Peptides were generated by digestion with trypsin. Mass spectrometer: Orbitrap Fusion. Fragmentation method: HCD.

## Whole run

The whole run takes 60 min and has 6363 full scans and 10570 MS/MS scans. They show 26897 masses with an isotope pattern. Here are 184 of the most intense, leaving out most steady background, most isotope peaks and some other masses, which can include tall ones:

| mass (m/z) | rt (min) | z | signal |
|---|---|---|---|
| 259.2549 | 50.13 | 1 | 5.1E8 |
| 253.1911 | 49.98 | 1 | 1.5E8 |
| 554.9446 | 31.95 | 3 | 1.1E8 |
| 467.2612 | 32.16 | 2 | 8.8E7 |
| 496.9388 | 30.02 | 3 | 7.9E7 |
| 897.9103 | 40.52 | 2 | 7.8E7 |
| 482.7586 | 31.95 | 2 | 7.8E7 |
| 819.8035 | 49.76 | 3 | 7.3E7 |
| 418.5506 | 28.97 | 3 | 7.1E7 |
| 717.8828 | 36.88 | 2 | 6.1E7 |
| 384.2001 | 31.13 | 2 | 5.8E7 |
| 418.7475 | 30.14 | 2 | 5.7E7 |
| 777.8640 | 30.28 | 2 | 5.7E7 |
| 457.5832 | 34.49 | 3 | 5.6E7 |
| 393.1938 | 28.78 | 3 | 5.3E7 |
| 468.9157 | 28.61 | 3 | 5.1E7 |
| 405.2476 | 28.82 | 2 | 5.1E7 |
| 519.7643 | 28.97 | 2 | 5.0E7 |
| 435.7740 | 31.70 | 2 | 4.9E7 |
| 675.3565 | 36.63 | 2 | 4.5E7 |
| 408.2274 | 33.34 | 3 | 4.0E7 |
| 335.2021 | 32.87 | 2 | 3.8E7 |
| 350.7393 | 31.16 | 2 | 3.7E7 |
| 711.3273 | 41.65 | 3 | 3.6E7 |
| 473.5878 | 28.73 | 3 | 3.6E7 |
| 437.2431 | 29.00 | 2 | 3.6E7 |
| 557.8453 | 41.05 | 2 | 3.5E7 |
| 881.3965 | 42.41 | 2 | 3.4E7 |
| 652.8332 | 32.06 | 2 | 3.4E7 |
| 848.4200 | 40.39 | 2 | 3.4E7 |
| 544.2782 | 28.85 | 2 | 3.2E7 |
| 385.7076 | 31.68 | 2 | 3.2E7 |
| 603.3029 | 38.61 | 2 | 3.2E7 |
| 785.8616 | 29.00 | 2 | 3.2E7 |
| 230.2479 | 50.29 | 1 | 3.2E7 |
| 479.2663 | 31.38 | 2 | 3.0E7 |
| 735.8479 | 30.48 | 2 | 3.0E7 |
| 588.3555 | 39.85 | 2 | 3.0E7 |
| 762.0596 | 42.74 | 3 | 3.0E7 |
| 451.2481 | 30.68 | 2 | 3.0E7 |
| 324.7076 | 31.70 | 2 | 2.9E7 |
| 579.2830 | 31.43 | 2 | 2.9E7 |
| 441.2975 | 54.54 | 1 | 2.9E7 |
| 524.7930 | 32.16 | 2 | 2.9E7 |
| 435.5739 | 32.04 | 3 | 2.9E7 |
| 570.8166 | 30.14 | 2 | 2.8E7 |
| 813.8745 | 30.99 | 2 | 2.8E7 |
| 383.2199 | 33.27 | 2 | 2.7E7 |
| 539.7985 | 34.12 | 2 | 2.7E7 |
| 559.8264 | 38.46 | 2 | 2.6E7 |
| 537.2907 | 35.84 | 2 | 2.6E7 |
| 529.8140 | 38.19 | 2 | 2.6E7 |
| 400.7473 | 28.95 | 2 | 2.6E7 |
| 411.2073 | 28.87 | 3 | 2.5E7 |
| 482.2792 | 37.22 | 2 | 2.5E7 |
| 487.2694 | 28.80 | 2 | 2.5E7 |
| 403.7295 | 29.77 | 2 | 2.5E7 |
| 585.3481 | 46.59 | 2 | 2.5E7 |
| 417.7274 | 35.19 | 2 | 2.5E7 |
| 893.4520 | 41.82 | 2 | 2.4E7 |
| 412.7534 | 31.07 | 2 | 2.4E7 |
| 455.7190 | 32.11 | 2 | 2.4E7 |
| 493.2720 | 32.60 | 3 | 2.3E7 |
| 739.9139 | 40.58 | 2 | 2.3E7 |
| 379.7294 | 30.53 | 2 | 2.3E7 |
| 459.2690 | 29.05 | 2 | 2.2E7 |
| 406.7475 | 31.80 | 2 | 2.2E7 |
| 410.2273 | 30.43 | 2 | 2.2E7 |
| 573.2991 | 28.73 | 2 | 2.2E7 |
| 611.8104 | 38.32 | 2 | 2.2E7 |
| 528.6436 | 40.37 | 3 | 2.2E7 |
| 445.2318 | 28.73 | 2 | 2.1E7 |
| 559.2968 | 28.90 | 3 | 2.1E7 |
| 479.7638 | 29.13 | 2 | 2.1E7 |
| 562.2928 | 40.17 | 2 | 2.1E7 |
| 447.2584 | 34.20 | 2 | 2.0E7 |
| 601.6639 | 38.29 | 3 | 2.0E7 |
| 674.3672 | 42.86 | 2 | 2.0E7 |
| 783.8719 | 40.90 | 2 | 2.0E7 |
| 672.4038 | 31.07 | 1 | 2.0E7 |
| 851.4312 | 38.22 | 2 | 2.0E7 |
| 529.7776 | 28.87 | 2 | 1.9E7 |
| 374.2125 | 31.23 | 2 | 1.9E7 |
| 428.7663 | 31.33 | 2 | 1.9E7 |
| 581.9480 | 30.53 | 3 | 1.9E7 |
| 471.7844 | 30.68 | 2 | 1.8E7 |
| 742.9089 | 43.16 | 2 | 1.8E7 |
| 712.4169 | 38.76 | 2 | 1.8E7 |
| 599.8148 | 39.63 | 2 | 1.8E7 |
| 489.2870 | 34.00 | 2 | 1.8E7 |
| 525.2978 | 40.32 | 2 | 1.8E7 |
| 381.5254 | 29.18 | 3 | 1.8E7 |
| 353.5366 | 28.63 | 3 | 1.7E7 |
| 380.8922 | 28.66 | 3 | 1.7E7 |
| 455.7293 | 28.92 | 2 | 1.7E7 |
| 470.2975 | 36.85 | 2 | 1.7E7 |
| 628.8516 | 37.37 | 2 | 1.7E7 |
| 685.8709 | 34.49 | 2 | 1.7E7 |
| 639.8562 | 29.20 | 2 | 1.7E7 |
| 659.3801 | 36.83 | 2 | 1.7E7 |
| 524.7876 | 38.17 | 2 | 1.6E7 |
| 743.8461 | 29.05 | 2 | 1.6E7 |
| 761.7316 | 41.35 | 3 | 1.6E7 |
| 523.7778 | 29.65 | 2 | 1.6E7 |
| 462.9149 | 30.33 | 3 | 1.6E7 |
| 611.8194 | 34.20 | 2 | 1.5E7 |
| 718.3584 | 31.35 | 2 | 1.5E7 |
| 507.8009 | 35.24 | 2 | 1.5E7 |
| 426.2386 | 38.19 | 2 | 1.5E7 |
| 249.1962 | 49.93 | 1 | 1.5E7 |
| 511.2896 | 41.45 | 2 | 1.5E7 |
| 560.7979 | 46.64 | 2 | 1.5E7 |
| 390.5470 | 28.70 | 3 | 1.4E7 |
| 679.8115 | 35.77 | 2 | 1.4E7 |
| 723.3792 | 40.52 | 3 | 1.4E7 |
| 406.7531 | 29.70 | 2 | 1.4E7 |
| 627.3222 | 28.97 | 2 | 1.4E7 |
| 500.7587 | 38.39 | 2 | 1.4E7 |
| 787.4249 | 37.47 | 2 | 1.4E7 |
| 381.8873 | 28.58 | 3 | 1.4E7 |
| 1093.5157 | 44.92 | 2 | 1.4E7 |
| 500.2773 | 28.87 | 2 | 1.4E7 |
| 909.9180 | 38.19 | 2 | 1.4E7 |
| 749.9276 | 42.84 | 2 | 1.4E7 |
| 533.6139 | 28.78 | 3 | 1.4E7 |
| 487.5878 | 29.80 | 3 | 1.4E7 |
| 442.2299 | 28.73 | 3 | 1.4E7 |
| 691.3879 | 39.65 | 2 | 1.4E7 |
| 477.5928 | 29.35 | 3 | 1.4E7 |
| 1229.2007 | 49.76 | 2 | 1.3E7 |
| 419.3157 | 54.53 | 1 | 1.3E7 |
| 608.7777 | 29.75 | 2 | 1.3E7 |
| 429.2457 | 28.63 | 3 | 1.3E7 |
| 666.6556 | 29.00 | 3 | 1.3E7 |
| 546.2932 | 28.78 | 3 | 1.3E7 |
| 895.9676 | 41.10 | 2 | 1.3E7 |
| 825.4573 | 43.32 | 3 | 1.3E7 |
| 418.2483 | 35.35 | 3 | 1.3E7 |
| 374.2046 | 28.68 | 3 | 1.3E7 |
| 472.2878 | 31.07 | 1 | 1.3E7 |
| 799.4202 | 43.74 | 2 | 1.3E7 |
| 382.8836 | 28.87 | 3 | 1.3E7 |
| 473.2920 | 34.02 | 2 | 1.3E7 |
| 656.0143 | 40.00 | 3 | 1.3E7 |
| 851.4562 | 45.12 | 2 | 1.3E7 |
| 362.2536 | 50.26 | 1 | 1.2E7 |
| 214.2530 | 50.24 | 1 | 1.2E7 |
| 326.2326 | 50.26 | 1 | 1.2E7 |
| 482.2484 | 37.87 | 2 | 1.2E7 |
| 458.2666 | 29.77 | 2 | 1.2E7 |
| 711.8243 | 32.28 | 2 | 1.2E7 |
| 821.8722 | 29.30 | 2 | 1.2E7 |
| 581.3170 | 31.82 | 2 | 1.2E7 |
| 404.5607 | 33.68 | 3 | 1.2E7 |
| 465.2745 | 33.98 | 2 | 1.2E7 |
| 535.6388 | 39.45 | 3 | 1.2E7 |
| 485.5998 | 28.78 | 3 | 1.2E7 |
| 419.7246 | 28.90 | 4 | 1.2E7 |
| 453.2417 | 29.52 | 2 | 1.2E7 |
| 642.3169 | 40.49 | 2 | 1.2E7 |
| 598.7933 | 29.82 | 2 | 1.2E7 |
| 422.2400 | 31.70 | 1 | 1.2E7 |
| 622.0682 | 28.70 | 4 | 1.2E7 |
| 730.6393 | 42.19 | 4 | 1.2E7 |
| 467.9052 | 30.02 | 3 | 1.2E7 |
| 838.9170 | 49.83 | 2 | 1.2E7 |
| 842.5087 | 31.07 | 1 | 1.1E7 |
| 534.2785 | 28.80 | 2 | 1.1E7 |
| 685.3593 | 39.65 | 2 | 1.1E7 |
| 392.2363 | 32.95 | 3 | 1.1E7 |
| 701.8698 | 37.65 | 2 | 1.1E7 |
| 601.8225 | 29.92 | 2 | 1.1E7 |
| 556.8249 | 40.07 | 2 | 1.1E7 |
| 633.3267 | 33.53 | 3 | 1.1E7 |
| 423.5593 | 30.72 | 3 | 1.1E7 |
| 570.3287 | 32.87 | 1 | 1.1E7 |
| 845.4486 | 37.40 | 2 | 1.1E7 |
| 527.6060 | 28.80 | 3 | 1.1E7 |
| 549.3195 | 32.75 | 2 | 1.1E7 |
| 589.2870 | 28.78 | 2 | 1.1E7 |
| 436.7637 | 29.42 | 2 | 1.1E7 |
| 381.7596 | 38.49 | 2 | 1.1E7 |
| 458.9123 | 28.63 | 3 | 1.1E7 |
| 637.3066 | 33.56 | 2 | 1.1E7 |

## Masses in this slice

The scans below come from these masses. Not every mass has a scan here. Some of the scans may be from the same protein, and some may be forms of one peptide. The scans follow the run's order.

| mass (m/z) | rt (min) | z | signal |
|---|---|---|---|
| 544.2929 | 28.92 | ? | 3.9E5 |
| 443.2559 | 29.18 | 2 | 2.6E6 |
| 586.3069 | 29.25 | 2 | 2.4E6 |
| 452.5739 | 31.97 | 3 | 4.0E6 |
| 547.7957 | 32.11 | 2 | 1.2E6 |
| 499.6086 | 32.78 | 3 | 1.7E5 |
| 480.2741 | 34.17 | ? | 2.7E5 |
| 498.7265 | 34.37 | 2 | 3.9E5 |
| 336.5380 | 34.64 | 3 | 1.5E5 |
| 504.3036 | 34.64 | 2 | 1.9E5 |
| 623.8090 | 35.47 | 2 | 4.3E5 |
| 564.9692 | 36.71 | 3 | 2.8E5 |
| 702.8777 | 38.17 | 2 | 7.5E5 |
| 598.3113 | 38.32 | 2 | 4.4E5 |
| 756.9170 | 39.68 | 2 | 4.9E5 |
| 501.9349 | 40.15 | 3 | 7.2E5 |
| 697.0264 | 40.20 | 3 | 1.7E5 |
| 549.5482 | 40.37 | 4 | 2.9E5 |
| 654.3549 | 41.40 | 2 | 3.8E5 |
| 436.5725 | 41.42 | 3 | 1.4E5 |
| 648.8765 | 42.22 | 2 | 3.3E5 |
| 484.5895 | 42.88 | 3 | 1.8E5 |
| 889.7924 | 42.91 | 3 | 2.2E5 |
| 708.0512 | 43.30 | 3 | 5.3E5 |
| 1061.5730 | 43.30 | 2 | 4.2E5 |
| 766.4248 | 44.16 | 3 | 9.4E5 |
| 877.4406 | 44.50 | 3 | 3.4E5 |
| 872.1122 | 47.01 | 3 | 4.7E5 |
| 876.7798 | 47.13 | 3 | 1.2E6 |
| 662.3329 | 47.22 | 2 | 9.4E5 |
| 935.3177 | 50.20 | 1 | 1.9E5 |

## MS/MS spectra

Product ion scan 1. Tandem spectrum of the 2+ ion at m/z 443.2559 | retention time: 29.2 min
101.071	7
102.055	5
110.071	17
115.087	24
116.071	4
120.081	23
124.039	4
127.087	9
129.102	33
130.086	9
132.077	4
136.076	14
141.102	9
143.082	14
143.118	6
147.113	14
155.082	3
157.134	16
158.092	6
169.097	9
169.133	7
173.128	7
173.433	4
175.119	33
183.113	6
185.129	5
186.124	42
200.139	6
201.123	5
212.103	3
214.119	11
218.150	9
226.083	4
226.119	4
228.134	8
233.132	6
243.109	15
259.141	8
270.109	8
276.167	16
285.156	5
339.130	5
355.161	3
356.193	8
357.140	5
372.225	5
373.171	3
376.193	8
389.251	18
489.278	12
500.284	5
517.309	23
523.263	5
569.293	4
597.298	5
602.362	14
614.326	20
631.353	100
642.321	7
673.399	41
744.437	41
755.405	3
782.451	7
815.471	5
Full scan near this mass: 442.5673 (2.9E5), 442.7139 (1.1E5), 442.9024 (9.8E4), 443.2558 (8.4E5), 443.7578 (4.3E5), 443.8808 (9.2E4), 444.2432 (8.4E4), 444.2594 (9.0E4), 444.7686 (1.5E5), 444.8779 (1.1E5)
Likeliest peptide: PGDSIVVAK (prob. 85%) / other (prob. 15%)
Matched peaks: 127.087 = a2, 129.102 = y1-H2O, 130.086 = y1-NH3, 147.113 = y1, 155.082 = b2, 200.139 = y2-H2O, 201.123 = y2-NH3, 218.150 = y2, 270.109 = b3, 339.130 = b4-H2O, 357.140 = b4, 569.293 = b6

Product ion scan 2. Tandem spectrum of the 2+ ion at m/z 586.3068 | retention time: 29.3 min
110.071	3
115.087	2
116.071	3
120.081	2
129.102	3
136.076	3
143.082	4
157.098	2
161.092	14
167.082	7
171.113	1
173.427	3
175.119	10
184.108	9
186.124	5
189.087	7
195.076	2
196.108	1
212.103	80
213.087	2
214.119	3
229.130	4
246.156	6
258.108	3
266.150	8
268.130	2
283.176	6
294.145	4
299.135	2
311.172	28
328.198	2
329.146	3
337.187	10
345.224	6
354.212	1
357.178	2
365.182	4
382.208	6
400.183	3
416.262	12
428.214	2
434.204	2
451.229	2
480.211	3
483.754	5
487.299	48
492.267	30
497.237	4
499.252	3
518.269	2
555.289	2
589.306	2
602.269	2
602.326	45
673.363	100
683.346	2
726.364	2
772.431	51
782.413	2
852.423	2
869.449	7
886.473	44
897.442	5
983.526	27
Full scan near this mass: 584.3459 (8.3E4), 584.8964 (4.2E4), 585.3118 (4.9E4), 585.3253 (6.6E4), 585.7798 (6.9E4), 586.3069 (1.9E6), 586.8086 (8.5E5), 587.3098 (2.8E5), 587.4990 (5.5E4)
Likeliest peptide: TSPNVADAAVAR (prob. 99%)
Matched peaks: 115.087 = int. AA-CO, 143.082 = int. AA, 161.092 = a2, 171.113 = int. VA, 175.119 = y1, 184.108 = int. PN-CO, 186.124 = int. NV-CO, 189.087 = b2, 212.103 = int. PN, 214.119 = int. NV, 229.130 = y2-NH3, 246.156 = y2, 258.108 = int. ADA, 268.130 = b3-H2O, 299.135 = int. SPN, 311.172 = int. PNV, 328.198 = y3-NH3, 329.146 = int. ADAA, 337.187 = y7++, 345.224 = y3, 357.178 = int. VADA, 382.208 = int. PNVA, 400.183 = b4, 416.262 = y4, 483.754 = y10-NH3++, 487.299 = y5, 492.267 = y10++, 497.237 = int. PNVAD, 499.252 = b5, 602.326 = y6, 673.363 = y7, 772.431 = y8, 869.449 = y9-NH3, 886.473 = y9, 983.526 = y10

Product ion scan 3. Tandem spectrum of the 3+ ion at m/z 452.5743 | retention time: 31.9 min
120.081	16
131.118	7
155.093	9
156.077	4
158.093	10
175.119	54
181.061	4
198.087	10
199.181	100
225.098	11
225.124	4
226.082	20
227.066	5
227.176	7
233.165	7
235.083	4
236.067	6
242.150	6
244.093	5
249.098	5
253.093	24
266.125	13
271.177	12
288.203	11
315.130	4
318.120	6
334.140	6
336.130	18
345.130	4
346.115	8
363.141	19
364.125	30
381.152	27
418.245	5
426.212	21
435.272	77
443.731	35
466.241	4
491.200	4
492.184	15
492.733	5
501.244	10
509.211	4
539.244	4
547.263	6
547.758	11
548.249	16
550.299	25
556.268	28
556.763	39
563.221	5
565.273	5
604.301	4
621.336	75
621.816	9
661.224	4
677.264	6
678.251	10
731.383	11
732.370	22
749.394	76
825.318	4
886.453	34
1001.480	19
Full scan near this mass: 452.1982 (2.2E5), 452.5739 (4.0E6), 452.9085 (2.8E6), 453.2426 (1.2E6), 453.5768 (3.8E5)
Likeliest peptide: LIQDHQADFLR (prob. 99%)
Matched peaks: 120.081 = immonium F, 158.093 = y1-NH3, 175.119 = y1, 199.181 = a2, 225.098 = int. DH-CO, 227.176 = b2, 242.150 = int. IQ, 244.093 = int. QD, 253.093 = int. DH, 266.125 = int. HQ, 271.177 = y2-NH3, 288.203 = y2, 315.130 = int. QAD, 334.140 = int. ADF, 381.152 = int. QDH, 418.245 = y3-NH3, 435.272 = y3, 443.731 = y7++, 492.733 = y8-NH3++, 501.244 = y8++, 509.211 = int. QDHQ, 550.299 = y4, 556.268 = y9-H2O++, 556.763 = y9-NH3++, 565.273 = y9++, 621.336 = y5, 621.816 = y10++, 731.383 = y6-H2O, 732.370 = y6-NH3, 749.394 = y6, 886.453 = y7, 1001.480 = y8

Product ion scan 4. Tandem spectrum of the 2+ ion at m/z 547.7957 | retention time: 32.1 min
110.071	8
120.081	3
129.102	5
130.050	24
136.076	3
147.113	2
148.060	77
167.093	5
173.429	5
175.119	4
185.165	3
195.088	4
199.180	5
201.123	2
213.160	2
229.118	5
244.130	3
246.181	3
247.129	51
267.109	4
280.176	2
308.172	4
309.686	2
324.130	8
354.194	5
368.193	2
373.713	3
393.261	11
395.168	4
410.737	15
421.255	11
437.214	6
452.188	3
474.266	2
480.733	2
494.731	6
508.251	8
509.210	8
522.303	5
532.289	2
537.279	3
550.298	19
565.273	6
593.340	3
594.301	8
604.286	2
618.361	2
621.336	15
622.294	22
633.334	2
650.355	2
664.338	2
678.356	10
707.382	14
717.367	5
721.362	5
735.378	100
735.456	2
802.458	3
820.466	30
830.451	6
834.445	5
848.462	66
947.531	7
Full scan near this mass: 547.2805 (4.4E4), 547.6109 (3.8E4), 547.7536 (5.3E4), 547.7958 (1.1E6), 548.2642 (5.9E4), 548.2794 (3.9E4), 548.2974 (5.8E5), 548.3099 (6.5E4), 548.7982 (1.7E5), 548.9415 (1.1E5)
Likeliest peptide: ILGHEAGGIVE (prob. 99%)
Matched peaks: 110.071 = immonium H, 130.050 = y1-H2O, 148.060 = y1, 167.093 = int. GH-CO, 185.165 = int. IV-CO, 195.088 = int. GH, 199.180 = a2, 213.160 = int. IV, 229.118 = y2-H2O, 247.129 = y2, 267.109 = int. HE, 308.172 = int. LGH, 324.130 = int. GHE, 368.193 = b8++, 393.261 = a4, 395.168 = int. GHEA, 421.255 = b4, 437.214 = int. LGHE, 474.266 = b10++, 522.303 = a5, 532.289 = b5-H2O, 550.298 = b5, 593.340 = a6, 621.336 = b6, 678.356 = b7, 707.382 = a8, 717.367 = b8-H2O, 735.378 = b8, 820.466 = a9, 830.451 = b9-H2O, 848.462 = b9, 947.531 = b10

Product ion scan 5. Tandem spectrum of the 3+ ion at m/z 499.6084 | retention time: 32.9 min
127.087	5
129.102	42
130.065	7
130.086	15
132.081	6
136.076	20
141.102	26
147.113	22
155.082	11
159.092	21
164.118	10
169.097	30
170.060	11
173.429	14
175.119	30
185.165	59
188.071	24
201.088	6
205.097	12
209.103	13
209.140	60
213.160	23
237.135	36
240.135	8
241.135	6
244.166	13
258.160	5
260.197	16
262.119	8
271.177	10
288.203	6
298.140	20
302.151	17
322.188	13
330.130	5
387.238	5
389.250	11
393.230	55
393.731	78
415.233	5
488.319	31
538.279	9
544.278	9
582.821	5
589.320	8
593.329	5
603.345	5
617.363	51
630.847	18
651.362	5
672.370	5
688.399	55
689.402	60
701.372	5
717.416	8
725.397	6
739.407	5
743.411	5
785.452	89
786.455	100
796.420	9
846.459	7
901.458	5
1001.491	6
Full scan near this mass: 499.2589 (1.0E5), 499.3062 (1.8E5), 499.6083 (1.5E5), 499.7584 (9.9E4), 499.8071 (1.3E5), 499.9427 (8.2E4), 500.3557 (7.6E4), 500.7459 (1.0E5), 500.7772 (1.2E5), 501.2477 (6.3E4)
Likeliest peptide: HVPGFIEKAEELK (prob. 95%)
Matched peaks: 129.102 = y1-H2O, 130.086 = y1-NH3, 147.113 = y1, 209.140 = a2, 237.135 = b2, 260.197 = y2, 538.279 = b5, 589.320 = y5, 630.847 = y11++, 651.362 = b6, 717.416 = y6, 846.459 = y7

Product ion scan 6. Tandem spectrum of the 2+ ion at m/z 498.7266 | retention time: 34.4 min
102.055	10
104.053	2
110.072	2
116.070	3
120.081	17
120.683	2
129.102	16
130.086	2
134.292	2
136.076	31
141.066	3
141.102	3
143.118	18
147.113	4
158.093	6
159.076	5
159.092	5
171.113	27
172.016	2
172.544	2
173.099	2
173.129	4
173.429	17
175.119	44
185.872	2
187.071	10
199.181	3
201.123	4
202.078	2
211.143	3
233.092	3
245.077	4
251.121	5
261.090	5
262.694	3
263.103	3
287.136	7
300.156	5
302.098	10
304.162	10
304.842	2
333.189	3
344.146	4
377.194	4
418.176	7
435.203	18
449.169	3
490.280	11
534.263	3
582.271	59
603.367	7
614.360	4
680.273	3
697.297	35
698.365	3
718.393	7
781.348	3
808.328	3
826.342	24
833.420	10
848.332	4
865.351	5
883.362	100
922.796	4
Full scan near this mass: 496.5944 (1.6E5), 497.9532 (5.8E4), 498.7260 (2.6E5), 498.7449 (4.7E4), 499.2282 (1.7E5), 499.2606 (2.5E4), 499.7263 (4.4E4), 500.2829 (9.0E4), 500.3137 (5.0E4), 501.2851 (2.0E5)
Likeliest peptide: LGEDFMER (prob. 99%)
Matched peaks: 102.055 = immonium E, 104.053 = immonium M, 120.081 = immonium F, 143.118 = a2, 158.093 = y1-NH3, 159.076 = int. GE-CO, 171.113 = b2, 175.119 = y1, 187.071 = int. GE, 245.077 = int. ED, 261.090 = int. ME, 263.103 = int. DF, 287.136 = y2-NH3, 300.156 = b3, 302.098 = int. GED, 304.162 = y2, 418.176 = y3-NH3, 435.203 = y3, 449.169 = int. GEDF, 582.271 = y4, 680.273 = y5-NH3, 697.297 = y5, 808.328 = y6-H2O, 826.342 = y6, 865.351 = y7-H2O, 883.362 = y7

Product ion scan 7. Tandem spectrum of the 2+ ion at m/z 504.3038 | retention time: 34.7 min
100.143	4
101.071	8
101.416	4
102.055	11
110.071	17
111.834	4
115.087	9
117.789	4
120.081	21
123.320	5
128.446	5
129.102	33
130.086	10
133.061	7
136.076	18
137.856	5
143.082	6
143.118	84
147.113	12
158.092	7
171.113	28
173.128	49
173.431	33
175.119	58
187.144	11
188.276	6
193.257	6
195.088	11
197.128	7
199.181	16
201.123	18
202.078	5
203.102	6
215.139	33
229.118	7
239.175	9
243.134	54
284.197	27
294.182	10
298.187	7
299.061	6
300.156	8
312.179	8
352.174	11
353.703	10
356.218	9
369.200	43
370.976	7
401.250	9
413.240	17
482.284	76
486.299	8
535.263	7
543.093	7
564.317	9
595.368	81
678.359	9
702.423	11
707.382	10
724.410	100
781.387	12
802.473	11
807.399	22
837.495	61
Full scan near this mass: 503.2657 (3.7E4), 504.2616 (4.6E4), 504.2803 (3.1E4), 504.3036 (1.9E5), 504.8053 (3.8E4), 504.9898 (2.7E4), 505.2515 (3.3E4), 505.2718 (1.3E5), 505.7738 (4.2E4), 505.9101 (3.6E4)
Likeliest peptide: GIIEIIGHR (prob. 99%)
Matched peaks: 102.055 = immonium E, 110.071 = immonium H, 143.118 = a2, 158.092 = y1-NH3, 171.113 = b2, 175.119 = y1, 195.088 = int. GH, 215.139 = int. IE-CO, 243.134 = int. IE, 284.197 = b3, 298.187 = y5++, 312.179 = y2, 352.174 = y3-NH3, 353.703 = y6-H2O++, 356.218 = int. IIE, 369.200 = y3, 413.240 = b4, 482.284 = y4, 595.368 = y5, 707.382 = y6-NH3, 724.410 = y6, 837.495 = y7

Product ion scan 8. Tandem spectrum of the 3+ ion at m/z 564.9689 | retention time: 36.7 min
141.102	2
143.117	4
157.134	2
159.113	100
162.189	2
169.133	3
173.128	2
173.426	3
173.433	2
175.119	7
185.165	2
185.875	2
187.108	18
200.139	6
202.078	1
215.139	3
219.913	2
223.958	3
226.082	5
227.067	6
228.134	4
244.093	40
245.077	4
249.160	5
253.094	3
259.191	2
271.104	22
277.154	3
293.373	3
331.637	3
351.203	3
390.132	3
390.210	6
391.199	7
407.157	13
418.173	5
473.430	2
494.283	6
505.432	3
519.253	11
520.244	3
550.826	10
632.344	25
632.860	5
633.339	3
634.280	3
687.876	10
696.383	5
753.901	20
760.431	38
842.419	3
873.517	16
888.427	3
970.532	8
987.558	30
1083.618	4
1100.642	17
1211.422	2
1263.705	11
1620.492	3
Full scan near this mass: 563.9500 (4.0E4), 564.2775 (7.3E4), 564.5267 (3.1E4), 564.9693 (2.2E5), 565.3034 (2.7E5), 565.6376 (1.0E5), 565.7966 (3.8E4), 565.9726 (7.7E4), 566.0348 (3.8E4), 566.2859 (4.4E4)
Likeliest peptide: SVDQYLNIKLENTR (prob. 99%)
Matched peaks: 159.113 = a2, 175.119 = y1, 187.108 = b2, 200.139 = int. LN-CO, 228.134 = int. LN, 244.093 = int. DQ, 249.160 = int. YL-CO, 277.154 = int. YL, 390.210 = y3, 391.199 = int. YLN, 407.157 = int. DQY, 494.283 = y8++, 519.253 = y4, 520.244 = int. DQYL, 550.826 = y9++, 687.876 = y11-NH3++, 696.383 = y11++, 753.901 = y12++, 760.431 = y6, 873.517 = y7, 970.532 = y8-NH3, 987.558 = y8, 1083.618 = y9-NH3, 1100.642 = y9, 1263.705 = y10

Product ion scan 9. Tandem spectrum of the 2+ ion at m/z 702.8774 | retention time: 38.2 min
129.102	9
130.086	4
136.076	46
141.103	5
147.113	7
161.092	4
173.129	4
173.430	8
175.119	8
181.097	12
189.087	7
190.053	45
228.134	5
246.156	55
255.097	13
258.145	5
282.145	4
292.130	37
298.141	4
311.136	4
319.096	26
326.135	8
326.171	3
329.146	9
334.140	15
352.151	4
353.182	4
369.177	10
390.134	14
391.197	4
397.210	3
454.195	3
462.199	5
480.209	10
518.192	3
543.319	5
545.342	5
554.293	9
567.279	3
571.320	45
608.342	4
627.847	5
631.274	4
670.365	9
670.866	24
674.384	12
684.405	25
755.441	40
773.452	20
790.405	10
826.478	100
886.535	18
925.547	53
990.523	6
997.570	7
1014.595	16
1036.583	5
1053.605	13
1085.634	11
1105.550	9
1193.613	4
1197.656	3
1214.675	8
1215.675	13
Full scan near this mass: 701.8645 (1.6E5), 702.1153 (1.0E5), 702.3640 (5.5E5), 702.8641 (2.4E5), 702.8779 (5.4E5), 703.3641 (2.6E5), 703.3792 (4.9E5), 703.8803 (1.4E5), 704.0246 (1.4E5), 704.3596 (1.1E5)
Likeliest peptide: STYQVAALPLDAR (prob. 99%)
Matched peaks: 136.076 = immonium Y, 161.092 = a2, 175.119 = y1, 189.087 = b2, 228.134 = int. QV, 246.156 = y2, 292.130 = int. YQ, 326.171 = int. PLD, 334.140 = b3-H2O, 352.151 = b3, 391.197 = int. YQV, 397.210 = int. PLDA, 462.199 = b4-H2O, 480.209 = b4, 554.293 = y5-NH3, 571.320 = y5, 684.405 = y6, 755.441 = y7, 826.478 = y8, 925.547 = y9, 1036.583 = y10-NH3, 1053.605 = y10

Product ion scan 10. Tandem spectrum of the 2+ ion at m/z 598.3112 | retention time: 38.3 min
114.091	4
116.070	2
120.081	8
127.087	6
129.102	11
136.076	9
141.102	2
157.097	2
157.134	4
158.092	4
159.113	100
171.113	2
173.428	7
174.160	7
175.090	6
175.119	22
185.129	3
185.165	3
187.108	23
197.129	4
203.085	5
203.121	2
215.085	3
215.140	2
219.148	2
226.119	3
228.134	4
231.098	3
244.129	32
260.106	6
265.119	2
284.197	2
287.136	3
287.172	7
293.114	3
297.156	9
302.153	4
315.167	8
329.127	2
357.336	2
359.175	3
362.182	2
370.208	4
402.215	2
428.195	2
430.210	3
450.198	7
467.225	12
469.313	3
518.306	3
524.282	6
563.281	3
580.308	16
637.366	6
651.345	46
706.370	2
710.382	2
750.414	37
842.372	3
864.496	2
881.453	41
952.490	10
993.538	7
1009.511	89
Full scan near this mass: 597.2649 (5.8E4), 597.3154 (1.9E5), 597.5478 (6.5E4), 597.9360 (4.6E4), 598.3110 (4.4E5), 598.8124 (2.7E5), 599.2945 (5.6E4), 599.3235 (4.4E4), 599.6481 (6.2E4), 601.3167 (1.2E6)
Likeliest peptide: SVGAMVALYER (prob. 99%)
Matched peaks: 129.102 = int. VG-CO, 136.076 = immonium Y, 157.097 = int. VG, 157.134 = int. AL-CO, 158.092 = y1-NH3, 159.113 = a2, 171.113 = int. VA, 175.090 = int. AM-CO, 175.119 = y1, 185.129 = int. AL, 187.108 = b2, 203.085 = int. AM, 226.119 = b3-H2O, 228.134 = int. VGA, 244.129 = b3, 260.106 = int. GAM, 265.119 = int. YE-CO, 284.197 = int. VAL, 287.136 = y2-NH3, 287.172 = a4, 293.114 = int. YE, 297.156 = b4-H2O, 302.153 = int. AMV, 315.167 = b4, 359.175 = int. VGAM, 428.195 = b5-H2O, 450.198 = y3-NH3, 467.225 = y3, 563.281 = y4-NH3, 580.308 = y4, 651.345 = y5, 750.414 = y6, 881.453 = y7, 952.490 = y8, 1009.511 = y9

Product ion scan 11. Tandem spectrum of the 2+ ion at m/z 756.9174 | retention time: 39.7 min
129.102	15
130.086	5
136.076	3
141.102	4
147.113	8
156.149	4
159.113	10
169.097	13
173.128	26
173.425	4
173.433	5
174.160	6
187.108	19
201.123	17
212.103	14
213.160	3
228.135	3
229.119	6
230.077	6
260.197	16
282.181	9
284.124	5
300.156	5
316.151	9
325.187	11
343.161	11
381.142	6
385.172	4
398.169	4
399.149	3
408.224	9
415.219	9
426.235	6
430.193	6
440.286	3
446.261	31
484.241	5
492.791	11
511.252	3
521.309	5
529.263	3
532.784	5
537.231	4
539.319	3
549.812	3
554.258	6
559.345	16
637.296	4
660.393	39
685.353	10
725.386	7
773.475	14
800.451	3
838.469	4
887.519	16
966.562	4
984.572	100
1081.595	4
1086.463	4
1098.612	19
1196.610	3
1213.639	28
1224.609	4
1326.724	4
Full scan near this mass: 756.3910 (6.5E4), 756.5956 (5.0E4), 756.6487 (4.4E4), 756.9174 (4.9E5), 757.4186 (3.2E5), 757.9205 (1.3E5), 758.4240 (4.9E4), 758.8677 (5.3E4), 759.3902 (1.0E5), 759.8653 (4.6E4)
Likeliest peptide: VSIDNPNITIGELK (prob. 99%)
Matched peaks: 129.102 = y1-H2O, 130.086 = y1-NH3, 147.113 = y1, 159.113 = a2, 169.097 = b2-H2O, 173.128 = int. SI-CO, 187.108 = b2, 201.123 = int. SI, 212.103 = int. NP, 228.135 = int. NI, 229.119 = int. ID, 230.077 = int. DN, 260.197 = y2, 282.181 = b3-H2O, 300.156 = int. IGE, 316.151 = int. SID, 325.187 = int. PNI, 343.161 = int. IDN, 415.219 = b4, 426.235 = int. PNIT, 430.193 = int. SIDN, 446.261 = y4, 492.791 = y9++, 511.252 = b5-H2O, 529.263 = b5, 539.319 = int. PNITI, 549.812 = y10++, 559.345 = y5, 660.393 = y6, 773.475 = y7, 887.519 = y8, 966.562 = y9-H2O, 984.572 = y9, 1081.595 = y10-NH3, 1098.612 = y10, 1196.610 = y11-NH3, 1213.639 = y11, 1326.724 = y12

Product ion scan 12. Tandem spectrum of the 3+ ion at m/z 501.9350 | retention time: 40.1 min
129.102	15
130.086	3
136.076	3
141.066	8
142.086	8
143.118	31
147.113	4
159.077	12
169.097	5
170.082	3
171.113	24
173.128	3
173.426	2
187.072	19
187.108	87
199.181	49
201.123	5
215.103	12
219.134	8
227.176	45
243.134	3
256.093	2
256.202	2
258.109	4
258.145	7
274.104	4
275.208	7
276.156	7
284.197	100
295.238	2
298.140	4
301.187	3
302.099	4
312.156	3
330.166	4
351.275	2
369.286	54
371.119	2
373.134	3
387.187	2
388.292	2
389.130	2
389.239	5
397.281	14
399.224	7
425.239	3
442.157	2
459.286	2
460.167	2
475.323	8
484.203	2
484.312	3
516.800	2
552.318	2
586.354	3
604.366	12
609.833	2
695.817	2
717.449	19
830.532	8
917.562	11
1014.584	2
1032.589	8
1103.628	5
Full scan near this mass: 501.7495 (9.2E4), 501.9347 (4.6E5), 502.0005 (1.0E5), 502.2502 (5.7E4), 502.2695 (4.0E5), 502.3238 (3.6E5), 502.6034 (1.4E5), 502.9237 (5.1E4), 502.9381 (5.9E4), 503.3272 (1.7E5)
Likeliest peptide: DVADADSLIESLKK (prob. 99%)
Matched peaks: 129.102 = y1-H2O, 130.086 = y1-NH3, 147.113 = y1, 187.108 = a2, 215.103 = b2, 256.093 = int. ADS-H2O, 258.109 = int. ADA, 258.145 = a3, 274.104 = int. ADS, 275.208 = y2, 302.099 = int. DAD, 312.156 = int. IES-H2O, 330.166 = int. IES, 373.134 = int. ADAD, 387.187 = int. ADSL, 388.292 = y3, 389.130 = int. DADS, 459.286 = y8++, 475.323 = y4, 516.800 = y9++, 552.318 = y10++, 586.354 = y5-H2O, 604.366 = y5, 609.833 = y11++, 717.449 = y6, 830.532 = y7, 917.562 = y8, 1014.584 = y9-H2O, 1032.589 = y9, 1103.628 = y10

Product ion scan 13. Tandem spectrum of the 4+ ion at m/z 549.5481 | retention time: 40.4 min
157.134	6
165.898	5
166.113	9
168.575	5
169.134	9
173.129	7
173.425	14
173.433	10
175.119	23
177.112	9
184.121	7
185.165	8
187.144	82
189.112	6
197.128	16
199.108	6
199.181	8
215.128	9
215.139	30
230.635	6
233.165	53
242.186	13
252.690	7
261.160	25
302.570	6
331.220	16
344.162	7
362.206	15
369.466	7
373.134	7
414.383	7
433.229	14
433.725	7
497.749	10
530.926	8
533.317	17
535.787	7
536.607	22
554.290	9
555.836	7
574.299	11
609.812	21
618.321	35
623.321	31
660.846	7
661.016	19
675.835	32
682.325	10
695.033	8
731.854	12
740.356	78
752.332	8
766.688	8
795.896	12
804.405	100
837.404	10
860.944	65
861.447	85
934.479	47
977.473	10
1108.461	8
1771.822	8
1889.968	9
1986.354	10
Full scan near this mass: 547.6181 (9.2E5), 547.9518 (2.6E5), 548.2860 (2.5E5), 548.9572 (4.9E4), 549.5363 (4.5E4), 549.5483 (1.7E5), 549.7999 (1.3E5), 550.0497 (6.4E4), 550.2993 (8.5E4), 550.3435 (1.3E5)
Likeliest peptide: ITLFLKEDQLEYLEERR (prob. 99%)
Matched peaks: 166.113 = y2++, 175.119 = y1, 187.144 = a2, 197.128 = b2-H2O, 215.139 = b2, 230.635 = y3++, 233.165 = int. LF-CO, 242.186 = int. LK, 261.160 = int. LF, 331.220 = y2, 362.206 = int. TLF, 373.134 = int. EDQ, 433.229 = y6++, 497.749 = y7++, 536.607 = y12+++, 554.290 = y8++, 574.299 = y13+++, 609.812 = y9-NH3++, 618.321 = y9++, 623.321 = y14+++, 661.016 = y15+++, 675.835 = y10++, 740.356 = y11++, 795.896 = y12-NH3++, 804.405 = y12++, 860.944 = y13++, 861.447 = y13++ isotope, 934.479 = y14++, 977.473 = y7-NH3

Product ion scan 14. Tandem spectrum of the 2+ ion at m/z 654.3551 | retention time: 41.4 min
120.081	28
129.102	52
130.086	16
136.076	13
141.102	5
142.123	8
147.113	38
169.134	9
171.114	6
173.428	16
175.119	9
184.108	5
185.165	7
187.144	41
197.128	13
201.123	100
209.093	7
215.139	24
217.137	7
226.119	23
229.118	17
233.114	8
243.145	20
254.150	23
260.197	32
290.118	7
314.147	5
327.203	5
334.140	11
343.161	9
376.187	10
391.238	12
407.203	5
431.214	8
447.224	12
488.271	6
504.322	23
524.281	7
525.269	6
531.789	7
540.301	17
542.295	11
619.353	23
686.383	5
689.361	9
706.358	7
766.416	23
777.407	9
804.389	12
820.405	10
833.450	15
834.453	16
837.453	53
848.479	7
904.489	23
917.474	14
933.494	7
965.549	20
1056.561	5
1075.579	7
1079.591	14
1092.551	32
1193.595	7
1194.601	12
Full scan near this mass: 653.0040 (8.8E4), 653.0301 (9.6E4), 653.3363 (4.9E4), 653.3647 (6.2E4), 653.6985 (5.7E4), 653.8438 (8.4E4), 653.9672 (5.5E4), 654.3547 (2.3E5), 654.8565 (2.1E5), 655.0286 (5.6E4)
Likeliest peptide: DINKAFDLMLK (prob. 99%)
Matched peaks: 120.081 = immonium F, 129.102 = y1-H2O, 130.086 = y1-NH3, 147.113 = y1, 201.123 = a2, 229.118 = b2, 243.145 = int. NK, 260.197 = y2, 334.140 = int. AFD, 343.161 = b3, 376.187 = int. FDL, 391.238 = y3, 447.224 = int. AFDL, 504.322 = y4, 524.281 = b5-H2O, 525.269 = b5-NH3, 531.789 = y9-NH3++, 540.301 = y9++, 542.295 = b5, 619.353 = y5, 689.361 = b6, 766.416 = y6, 804.389 = b7, 837.453 = y7, 917.474 = b8, 965.549 = y8, 1079.591 = y9

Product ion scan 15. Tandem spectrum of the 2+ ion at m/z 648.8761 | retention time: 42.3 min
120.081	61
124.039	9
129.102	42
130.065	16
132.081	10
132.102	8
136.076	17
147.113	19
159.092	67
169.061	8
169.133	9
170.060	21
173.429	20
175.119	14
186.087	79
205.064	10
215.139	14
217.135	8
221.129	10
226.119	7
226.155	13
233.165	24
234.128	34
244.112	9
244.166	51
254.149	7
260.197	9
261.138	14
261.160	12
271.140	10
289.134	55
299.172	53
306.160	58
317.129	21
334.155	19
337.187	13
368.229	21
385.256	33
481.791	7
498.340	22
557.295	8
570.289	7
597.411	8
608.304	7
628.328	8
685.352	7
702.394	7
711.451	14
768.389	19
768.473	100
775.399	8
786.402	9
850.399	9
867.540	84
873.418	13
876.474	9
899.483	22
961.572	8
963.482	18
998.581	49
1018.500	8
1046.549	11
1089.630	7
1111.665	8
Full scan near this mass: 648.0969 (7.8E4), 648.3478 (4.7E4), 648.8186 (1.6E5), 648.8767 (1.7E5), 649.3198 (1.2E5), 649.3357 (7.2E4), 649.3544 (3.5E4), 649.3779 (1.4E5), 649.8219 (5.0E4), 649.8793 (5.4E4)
Likeliest peptide: ANLMVGNVLPLR (prob. 99%)
Matched peaks: 169.061 = b2-NH3, 175.119 = y1, 186.087 = b2, 271.140 = int. VGN, 299.172 = b3, 368.229 = y3-NH3, 385.256 = y3, 498.340 = y4, 597.411 = y5, 711.451 = y6, 768.473 = y7, 867.540 = y8, 998.581 = y9, 1111.665 = y10

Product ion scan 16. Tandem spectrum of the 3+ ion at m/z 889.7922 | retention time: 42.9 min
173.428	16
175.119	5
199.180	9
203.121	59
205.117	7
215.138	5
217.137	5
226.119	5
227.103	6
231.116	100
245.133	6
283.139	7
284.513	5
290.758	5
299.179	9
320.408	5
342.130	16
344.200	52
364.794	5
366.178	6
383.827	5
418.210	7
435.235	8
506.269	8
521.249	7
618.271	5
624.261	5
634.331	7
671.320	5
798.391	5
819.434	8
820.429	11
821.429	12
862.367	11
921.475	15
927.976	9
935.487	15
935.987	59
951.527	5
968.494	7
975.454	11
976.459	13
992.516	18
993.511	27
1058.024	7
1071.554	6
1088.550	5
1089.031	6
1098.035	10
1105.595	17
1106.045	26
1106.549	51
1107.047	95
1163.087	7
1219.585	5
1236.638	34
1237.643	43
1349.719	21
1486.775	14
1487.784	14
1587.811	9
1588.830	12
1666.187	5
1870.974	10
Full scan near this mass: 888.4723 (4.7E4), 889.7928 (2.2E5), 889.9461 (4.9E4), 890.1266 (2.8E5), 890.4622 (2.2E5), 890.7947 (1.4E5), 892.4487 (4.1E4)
Likeliest peptide: VMLLPEDPNATHIMIATGTGVAPYR (prob. 99%)
Matched peaks: 175.119 = y1, 203.121 = a2, 217.137 = int. ML-CO, 227.103 = int. PE, 231.116 = b2, 245.133 = int. ML, 283.139 = int. PNA, 342.130 = int. PED, 344.200 = b3, 418.210 = y3-NH3, 435.235 = y3, 506.269 = y4, 521.249 = int. PNATH, 624.261 = int. PEDPNA, 634.331 = int. PNATHI, 820.429 = y8, 821.429 = y16-NH3++, 921.475 = y9, 935.487 = y18++, 992.516 = y10, 1105.595 = y11, 1106.045 = y21++, 1106.549 = y21++ isotope, 1107.047 = y21++ 2nd isotope, 1236.638 = y12, 1237.643 = y12 isotope, 1349.719 = y13, 1486.775 = y14, 1487.784 = y14 isotope, 1587.811 = y15

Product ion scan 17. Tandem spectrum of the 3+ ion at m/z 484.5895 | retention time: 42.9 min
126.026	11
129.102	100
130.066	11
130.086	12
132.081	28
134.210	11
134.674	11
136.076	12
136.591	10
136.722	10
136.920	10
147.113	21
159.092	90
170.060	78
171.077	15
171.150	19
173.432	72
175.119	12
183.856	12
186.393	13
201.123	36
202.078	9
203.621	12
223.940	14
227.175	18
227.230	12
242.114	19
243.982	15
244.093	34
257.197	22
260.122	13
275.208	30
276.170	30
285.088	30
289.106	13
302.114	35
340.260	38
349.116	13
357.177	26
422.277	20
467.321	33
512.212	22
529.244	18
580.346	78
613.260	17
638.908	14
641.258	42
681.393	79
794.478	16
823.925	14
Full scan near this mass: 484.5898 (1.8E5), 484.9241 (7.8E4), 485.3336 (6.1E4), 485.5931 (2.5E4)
Likeliest peptide: WDINELTSAFKK (prob. 99%)
Matched peaks: 129.102 = y1-H2O, 130.086 = y1-NH3, 147.113 = y1, 159.092 = immonium W, 242.114 = int. TSA-H2O, 257.197 = y2-H2O, 260.122 = int. TSA, 275.208 = y2, 302.114 = b2, 357.177 = int. INE, 422.277 = y3, 512.212 = b4-NH3, 529.244 = b4, 580.346 = y5, 641.258 = b5-NH3, 681.393 = y6, 794.478 = y7

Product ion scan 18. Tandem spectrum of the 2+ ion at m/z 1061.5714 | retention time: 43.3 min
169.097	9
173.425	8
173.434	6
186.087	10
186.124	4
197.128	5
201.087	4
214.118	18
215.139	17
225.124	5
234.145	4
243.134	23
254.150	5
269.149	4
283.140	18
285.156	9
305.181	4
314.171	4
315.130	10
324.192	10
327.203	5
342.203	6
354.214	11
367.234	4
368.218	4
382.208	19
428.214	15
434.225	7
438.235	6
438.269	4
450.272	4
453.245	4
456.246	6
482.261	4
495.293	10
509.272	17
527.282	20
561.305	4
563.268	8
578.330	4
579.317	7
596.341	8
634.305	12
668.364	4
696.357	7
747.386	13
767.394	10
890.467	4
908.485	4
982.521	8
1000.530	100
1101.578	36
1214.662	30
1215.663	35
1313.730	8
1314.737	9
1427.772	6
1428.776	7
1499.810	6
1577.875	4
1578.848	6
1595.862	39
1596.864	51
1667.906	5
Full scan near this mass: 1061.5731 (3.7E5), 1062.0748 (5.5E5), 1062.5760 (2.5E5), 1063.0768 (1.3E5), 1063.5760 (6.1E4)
Likeliest peptide: ELVNAPANVLTPGVLAEEASK (prob. 99%)
Matched peaks: 169.097 = int. AP, 186.087 = int. NA, 186.124 = int. VN-CO, 201.087 = int. AE, 214.118 = int. VN, 215.139 = a2, 225.124 = b2-H2O, 234.145 = y2, 243.134 = b2, 254.150 = int. PGV, 283.140 = int. NAP, 285.156 = int. VNA, 305.181 = y3, 314.171 = int. LAE, 324.192 = b3-H2O, 327.203 = int. LVN, 342.203 = b3, 367.234 = int. PGVL, 382.208 = int. VNAP, 434.225 = y4, 438.235 = b4-H2O, 438.269 = int. PGVLA, 456.246 = b4, 495.293 = int. PANVL, 509.272 = b5-H2O, 527.282 = b5, 563.268 = y5, 596.341 = int. PANVLT, 634.305 = y6, 747.386 = y7, 890.467 = b9-H2O, 908.485 = b9, 982.521 = y10-H2O, 1000.530 = y10, 1101.578 = y11, 1214.662 = y12, 1215.663 = y12 isotope, 1313.730 = y13, 1314.737 = y13 isotope, 1427.772 = y14, 1428.776 = y14 isotope, 1578.848 = y16-NH3, 1595.862 = y16, 1596.864 = y16 isotope

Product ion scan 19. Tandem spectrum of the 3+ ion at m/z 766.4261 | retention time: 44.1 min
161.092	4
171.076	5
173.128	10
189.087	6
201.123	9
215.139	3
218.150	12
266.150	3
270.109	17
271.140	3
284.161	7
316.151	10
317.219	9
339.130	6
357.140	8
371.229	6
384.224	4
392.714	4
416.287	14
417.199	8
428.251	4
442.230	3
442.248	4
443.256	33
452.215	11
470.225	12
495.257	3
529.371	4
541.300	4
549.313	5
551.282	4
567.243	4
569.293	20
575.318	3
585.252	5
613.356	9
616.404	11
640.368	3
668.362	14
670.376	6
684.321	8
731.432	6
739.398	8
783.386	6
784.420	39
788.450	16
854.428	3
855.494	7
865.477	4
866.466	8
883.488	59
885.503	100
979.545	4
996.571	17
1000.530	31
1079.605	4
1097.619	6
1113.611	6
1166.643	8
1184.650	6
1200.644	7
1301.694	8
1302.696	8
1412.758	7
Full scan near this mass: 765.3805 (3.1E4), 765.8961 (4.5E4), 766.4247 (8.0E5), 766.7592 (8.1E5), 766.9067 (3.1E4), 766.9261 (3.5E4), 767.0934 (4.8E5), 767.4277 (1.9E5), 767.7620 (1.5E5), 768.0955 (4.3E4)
Likeliest peptide: KLEELGNVLTSLDPGDSIVVAK (prob. 99%)
Matched peaks: 161.092 = int. TS-CO, 171.076 = int. TS-H2O, 189.087 = int. TS, 201.123 = y2-NH3, 215.139 = int. LT, 218.150 = y2, 270.109 = int. DPG, 271.140 = int. GNV, 316.151 = int. SLD, 317.219 = y3, 357.140 = int. PGDS, 371.229 = b3, 384.224 = int. LGNV, 392.714 = b7++, 416.287 = y4, 417.199 = int. TSLD, 428.251 = int. NVLT, 442.248 = b8++, 443.256 = y9++, 470.225 = int. PGDSI, 529.371 = y5, 549.313 = b10++, 569.293 = int. PGDSIV, 613.356 = b5, 616.404 = y6, 640.368 = b12-H2O++, 670.376 = b6, 731.432 = y7, 784.420 = b7, 788.450 = y8, 855.494 = a8, 865.477 = b8-H2O, 866.466 = b8-NH3, 883.488 = b8, 885.503 = y9, 979.545 = b9-NH3, 996.571 = b9, 1000.530 = y10, 1079.605 = b10-H2O, 1097.619 = b10, 1113.611 = y11, 1166.643 = b11-H2O, 1184.650 = b11, 1200.644 = y12, 1301.694 = y13, 1302.696 = y13 isotope, 1412.758 = b13

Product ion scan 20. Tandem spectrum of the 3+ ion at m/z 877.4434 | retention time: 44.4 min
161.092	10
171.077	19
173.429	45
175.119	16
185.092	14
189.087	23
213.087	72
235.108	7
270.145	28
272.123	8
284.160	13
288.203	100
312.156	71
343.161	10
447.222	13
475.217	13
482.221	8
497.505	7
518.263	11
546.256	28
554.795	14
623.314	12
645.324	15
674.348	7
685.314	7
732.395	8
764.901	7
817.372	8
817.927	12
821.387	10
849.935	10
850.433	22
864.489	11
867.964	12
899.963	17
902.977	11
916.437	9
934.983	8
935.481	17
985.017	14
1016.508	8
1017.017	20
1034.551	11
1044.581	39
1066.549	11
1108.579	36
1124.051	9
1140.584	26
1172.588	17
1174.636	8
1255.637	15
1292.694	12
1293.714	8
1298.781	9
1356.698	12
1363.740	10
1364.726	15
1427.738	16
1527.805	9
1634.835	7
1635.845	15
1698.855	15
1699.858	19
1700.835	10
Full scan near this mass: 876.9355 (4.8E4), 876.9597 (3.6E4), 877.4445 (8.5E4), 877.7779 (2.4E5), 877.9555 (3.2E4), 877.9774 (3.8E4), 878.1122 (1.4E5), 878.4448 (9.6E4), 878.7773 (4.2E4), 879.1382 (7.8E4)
Likeliest peptide: TSVPDVYAVGDVATFPM(+15.99)KLYGDIR (prob. 99%)
Matched peaks: 161.092 = a2, 171.077 = b2-H2O, 175.119 = y1, 189.087 = b2, 270.145 = b3-H2O, 272.123 = int. VGD, 284.160 = int. SVP, 288.203 = y2, 312.156 = int. VPD, 343.161 = int. AVGD, 475.217 = int. PDVY, 482.221 = b5-H2O, 546.256 = int. PDVYA, 554.795 = y9++, 623.314 = y5, 645.324 = int. PDVYAV, 817.927 = y15-CH4SO++, 849.935 = y15++, 864.489 = y7, 902.977 = y17-CH4SO++, 934.983 = y17++, 935.481 = y17++ isotope, 1016.508 = y18++, 1044.581 = y9-CH4SO, 1108.579 = y9, 1255.637 = y10, 1292.694 = y11-CH4SO, 1356.698 = y11, 1363.740 = y12-CH4SO, 1427.738 = y12, 1698.855 = y15, 1699.858 = y15 isotope

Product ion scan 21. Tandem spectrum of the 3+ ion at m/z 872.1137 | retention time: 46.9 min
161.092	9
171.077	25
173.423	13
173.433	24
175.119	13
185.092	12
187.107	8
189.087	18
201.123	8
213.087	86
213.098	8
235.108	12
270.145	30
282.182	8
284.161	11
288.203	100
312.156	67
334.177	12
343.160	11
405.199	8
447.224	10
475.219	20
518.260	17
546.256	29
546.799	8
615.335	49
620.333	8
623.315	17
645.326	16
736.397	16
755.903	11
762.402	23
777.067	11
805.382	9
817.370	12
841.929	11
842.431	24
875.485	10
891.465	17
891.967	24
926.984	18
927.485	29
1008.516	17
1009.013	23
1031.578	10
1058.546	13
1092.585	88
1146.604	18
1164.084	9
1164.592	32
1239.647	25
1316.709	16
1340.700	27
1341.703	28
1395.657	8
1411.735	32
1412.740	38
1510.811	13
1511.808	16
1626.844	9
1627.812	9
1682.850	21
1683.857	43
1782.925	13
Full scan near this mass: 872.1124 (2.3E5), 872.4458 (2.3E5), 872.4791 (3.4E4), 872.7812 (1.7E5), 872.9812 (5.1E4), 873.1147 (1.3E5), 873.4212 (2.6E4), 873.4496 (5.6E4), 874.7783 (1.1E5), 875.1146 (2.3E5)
Relative to scan 20, the neutral mass is about 15.99 Da lighter. The peaks in common include scan 20's b2, y1, y2 and y5. Shifted by that mass, divided by the ion's charge: scan 20's y9 to 1092.585, y9++ to 546.799, y10 to 1239.647, y11 to 1340.700, y12 to 1411.735.
Likeliest peptide: TSVPDVYAVGDVATFPMKLYGDIR (prob. 99%)
Matched peaks: 161.092 = a2, 171.077 = b2-H2O, 175.119 = y1, 185.092 = int. PD-CO, 187.107 = int. SV, 189.087 = b2, 213.087 = int. PD, 235.108 = int. YA, 270.145 = b3-H2O, 284.161 = int. SVP, 288.203 = y2, 312.156 = y5++, 334.177 = int. VYA, 343.160 = int. AVGD, 475.219 = int. PDVY, 546.256 = int. PDVYA, 546.799 = y9++, 620.333 = y10++, 623.315 = y5, 645.326 = int. PDVYAV, 736.397 = y6, 755.903 = y13++, 841.929 = y15++, 891.465 = y16++, 891.967 = y16++ isotope, 926.984 = y17++, 927.485 = y17++ isotope, 1008.516 = y18++, 1009.013 = y18++ isotope, 1092.585 = y9, 1239.647 = y10, 1340.700 = y11, 1341.703 = y11 isotope, 1411.735 = y12, 1412.740 = y12 isotope, 1510.811 = y13, 1511.808 = y13 isotope, 1682.850 = y15
Further peaks fit a co-eluting peptide: ISVQGIDGVLFPLEEK, 2+, precursor 872.48. Ions: 201.123 = b2, 405.199 = y3, 615.335 = y5, 762.402 = y6, 875.485 = y7, 1031.578 = y9, 1146.604 = y10, 1316.709 = y12

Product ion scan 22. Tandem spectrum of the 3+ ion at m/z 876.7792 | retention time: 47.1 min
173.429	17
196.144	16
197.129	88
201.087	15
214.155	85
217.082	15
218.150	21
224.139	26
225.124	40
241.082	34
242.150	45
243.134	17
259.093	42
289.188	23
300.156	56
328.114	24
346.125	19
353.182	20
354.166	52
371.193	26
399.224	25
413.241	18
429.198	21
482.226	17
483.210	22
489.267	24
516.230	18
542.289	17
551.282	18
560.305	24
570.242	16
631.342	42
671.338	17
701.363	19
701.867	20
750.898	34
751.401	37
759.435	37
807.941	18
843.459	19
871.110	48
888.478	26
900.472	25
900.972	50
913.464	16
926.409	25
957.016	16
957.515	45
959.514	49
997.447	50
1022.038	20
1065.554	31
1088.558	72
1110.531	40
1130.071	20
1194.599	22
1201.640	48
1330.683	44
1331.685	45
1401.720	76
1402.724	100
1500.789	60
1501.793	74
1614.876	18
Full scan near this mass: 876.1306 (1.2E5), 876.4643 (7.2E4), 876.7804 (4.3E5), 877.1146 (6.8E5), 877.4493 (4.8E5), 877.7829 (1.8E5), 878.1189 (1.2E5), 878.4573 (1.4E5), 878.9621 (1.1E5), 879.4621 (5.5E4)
Likeliest peptide: QLEESEIDAIVAEIEAEKAAAEAAK (prob. 99%)
Matched peaks: 201.087 = int. AE, 214.155 = a2, 217.082 = int. ES, 218.150 = y2, 224.139 = b2-H2O, 225.124 = b2-NH3, 241.082 = int. EE-H2O, 242.150 = b2, 243.134 = int. LE, 259.093 = int. EE, 289.188 = y3, 300.156 = int. IDA, 328.114 = int. EES-H2O, 346.125 = int. EES, 353.182 = b3-H2O, 354.166 = b3-NH3, 371.193 = b3, 399.224 = int. DAIV, 413.241 = int. IDAI, 429.198 = int. EIDA, 482.226 = b4-H2O, 483.210 = b4-NH3, 489.267 = y5, 542.289 = y6-H2O, 560.305 = y6, 570.242 = b5-NH3, 631.342 = y7, 701.363 = y14++, 701.867 = y14++ isotope, 750.898 = y15++, 751.401 = y15++ isotope, 759.435 = y8, 871.110 = parent-NH3+++, 888.478 = y9, 900.472 = y18++, 900.972 = y18++ isotope, 926.409 = b8-H2O, 957.016 = y19++, 959.514 = y10, 997.447 = b9-H2O, 1088.558 = y11, 1110.531 = b10-H2O, 1201.640 = y12, 1330.683 = y13, 1331.685 = y13 isotope, 1401.720 = y14, 1402.724 = y14 isotope, 1500.789 = y15, 1501.793 = y15 isotope

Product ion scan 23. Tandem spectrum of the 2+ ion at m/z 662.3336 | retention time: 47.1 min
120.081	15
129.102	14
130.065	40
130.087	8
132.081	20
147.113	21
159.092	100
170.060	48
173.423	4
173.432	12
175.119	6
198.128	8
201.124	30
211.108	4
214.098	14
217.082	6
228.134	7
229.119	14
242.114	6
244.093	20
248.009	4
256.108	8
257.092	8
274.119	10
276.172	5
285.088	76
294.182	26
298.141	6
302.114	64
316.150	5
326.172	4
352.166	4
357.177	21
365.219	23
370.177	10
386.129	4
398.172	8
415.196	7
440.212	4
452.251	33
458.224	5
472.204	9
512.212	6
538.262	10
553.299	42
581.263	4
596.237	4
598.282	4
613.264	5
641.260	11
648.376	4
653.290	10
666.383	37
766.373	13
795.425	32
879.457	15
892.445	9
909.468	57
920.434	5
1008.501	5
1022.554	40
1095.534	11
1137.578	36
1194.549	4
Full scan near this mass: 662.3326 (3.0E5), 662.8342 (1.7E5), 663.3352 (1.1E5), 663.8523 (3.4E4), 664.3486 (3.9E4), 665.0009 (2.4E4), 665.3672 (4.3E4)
Against scan 17, the neutral mass is about 128.09 Da lighter. The peaks in common include scan 17's b2 and y1. Moved by the same mass: that scan's y3 to 294.182 (y2 here), y5 to 452.251 (y4 here), y6 to 553.299 (y5 here), y7 to 666.383 (y6 here).
Likeliest peptide: WDINELTSAFK (prob. 99%)
Matched peaks: 120.081 = immonium F, 129.102 = y1-H2O, 130.087 = y1-NH3, 147.113 = y1, 159.092 = immonium W, 201.124 = int. DI-CO, 228.134 = int. IN, 229.119 = int. DI, 244.093 = int. NE, 274.119 = a2, 276.172 = y2-H2O, 294.182 = y2, 302.114 = b2, 357.177 = int. INE, 365.219 = y3, 415.196 = b3, 452.251 = y4, 458.224 = int. NELT, 472.204 = int. DINE, 512.212 = b4-NH3, 553.299 = y5, 641.260 = b5-NH3, 648.376 = y6-H2O, 666.383 = y6, 795.425 = y7, 892.445 = y8-NH3, 909.468 = y8, 1022.554 = y9, 1137.578 = y10

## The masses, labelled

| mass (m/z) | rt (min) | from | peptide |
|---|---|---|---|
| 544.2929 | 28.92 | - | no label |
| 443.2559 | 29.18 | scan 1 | PGDSIVVAK |
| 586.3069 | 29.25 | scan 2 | TSPNVADAAVAR |
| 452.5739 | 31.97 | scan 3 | LIQDHQADFLR |
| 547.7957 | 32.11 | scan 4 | ILGHEAGGIVE |
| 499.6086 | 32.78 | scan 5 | HVPGFIEKAEELK |
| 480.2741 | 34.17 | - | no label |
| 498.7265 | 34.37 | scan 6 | LGEDFMER |
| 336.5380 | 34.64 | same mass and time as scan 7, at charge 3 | GIIEIIGHR |
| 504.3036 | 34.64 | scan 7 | GIIEIIGHR |
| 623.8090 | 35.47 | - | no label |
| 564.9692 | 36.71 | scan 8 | SVDQYLNIKLENTR |
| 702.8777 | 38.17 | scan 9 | STYQVAALPLDAR |
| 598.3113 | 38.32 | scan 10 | SVGAMVALYER |
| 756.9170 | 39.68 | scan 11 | VSIDNPNITIGELK |
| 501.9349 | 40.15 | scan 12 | DVADADSLIESLKK |
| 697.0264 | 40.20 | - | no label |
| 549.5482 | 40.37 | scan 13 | ITLFLKEDQLEYLEERR |
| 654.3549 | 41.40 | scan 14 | DINKAFDLMLK |
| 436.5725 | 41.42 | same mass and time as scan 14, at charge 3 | DINKAFDLMLK |
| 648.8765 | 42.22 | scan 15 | ANLMVGNVLPLR |
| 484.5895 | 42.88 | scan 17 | WDINELTSAFKK |
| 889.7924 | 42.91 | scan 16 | VMLLPEDPNATHIMIATGTGVAPYR |
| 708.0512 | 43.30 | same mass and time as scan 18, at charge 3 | ELVNAPANVLTPGVLAEEASK |
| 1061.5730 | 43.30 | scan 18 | ELVNAPANVLTPGVLAEEASK |
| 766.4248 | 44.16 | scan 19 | KLEELGNVLTSLDPGDSIVVAK |
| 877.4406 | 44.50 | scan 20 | TSVPDVYAVGDVATFPM(+15.99)KLYGDIR |
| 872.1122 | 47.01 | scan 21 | TSVPDVYAVGDVATFPMKLYGDIR |
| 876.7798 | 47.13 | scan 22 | QLEESEIDAIVAEIEAEKAAAEAAK |
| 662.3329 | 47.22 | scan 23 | WDINELTSAFK |
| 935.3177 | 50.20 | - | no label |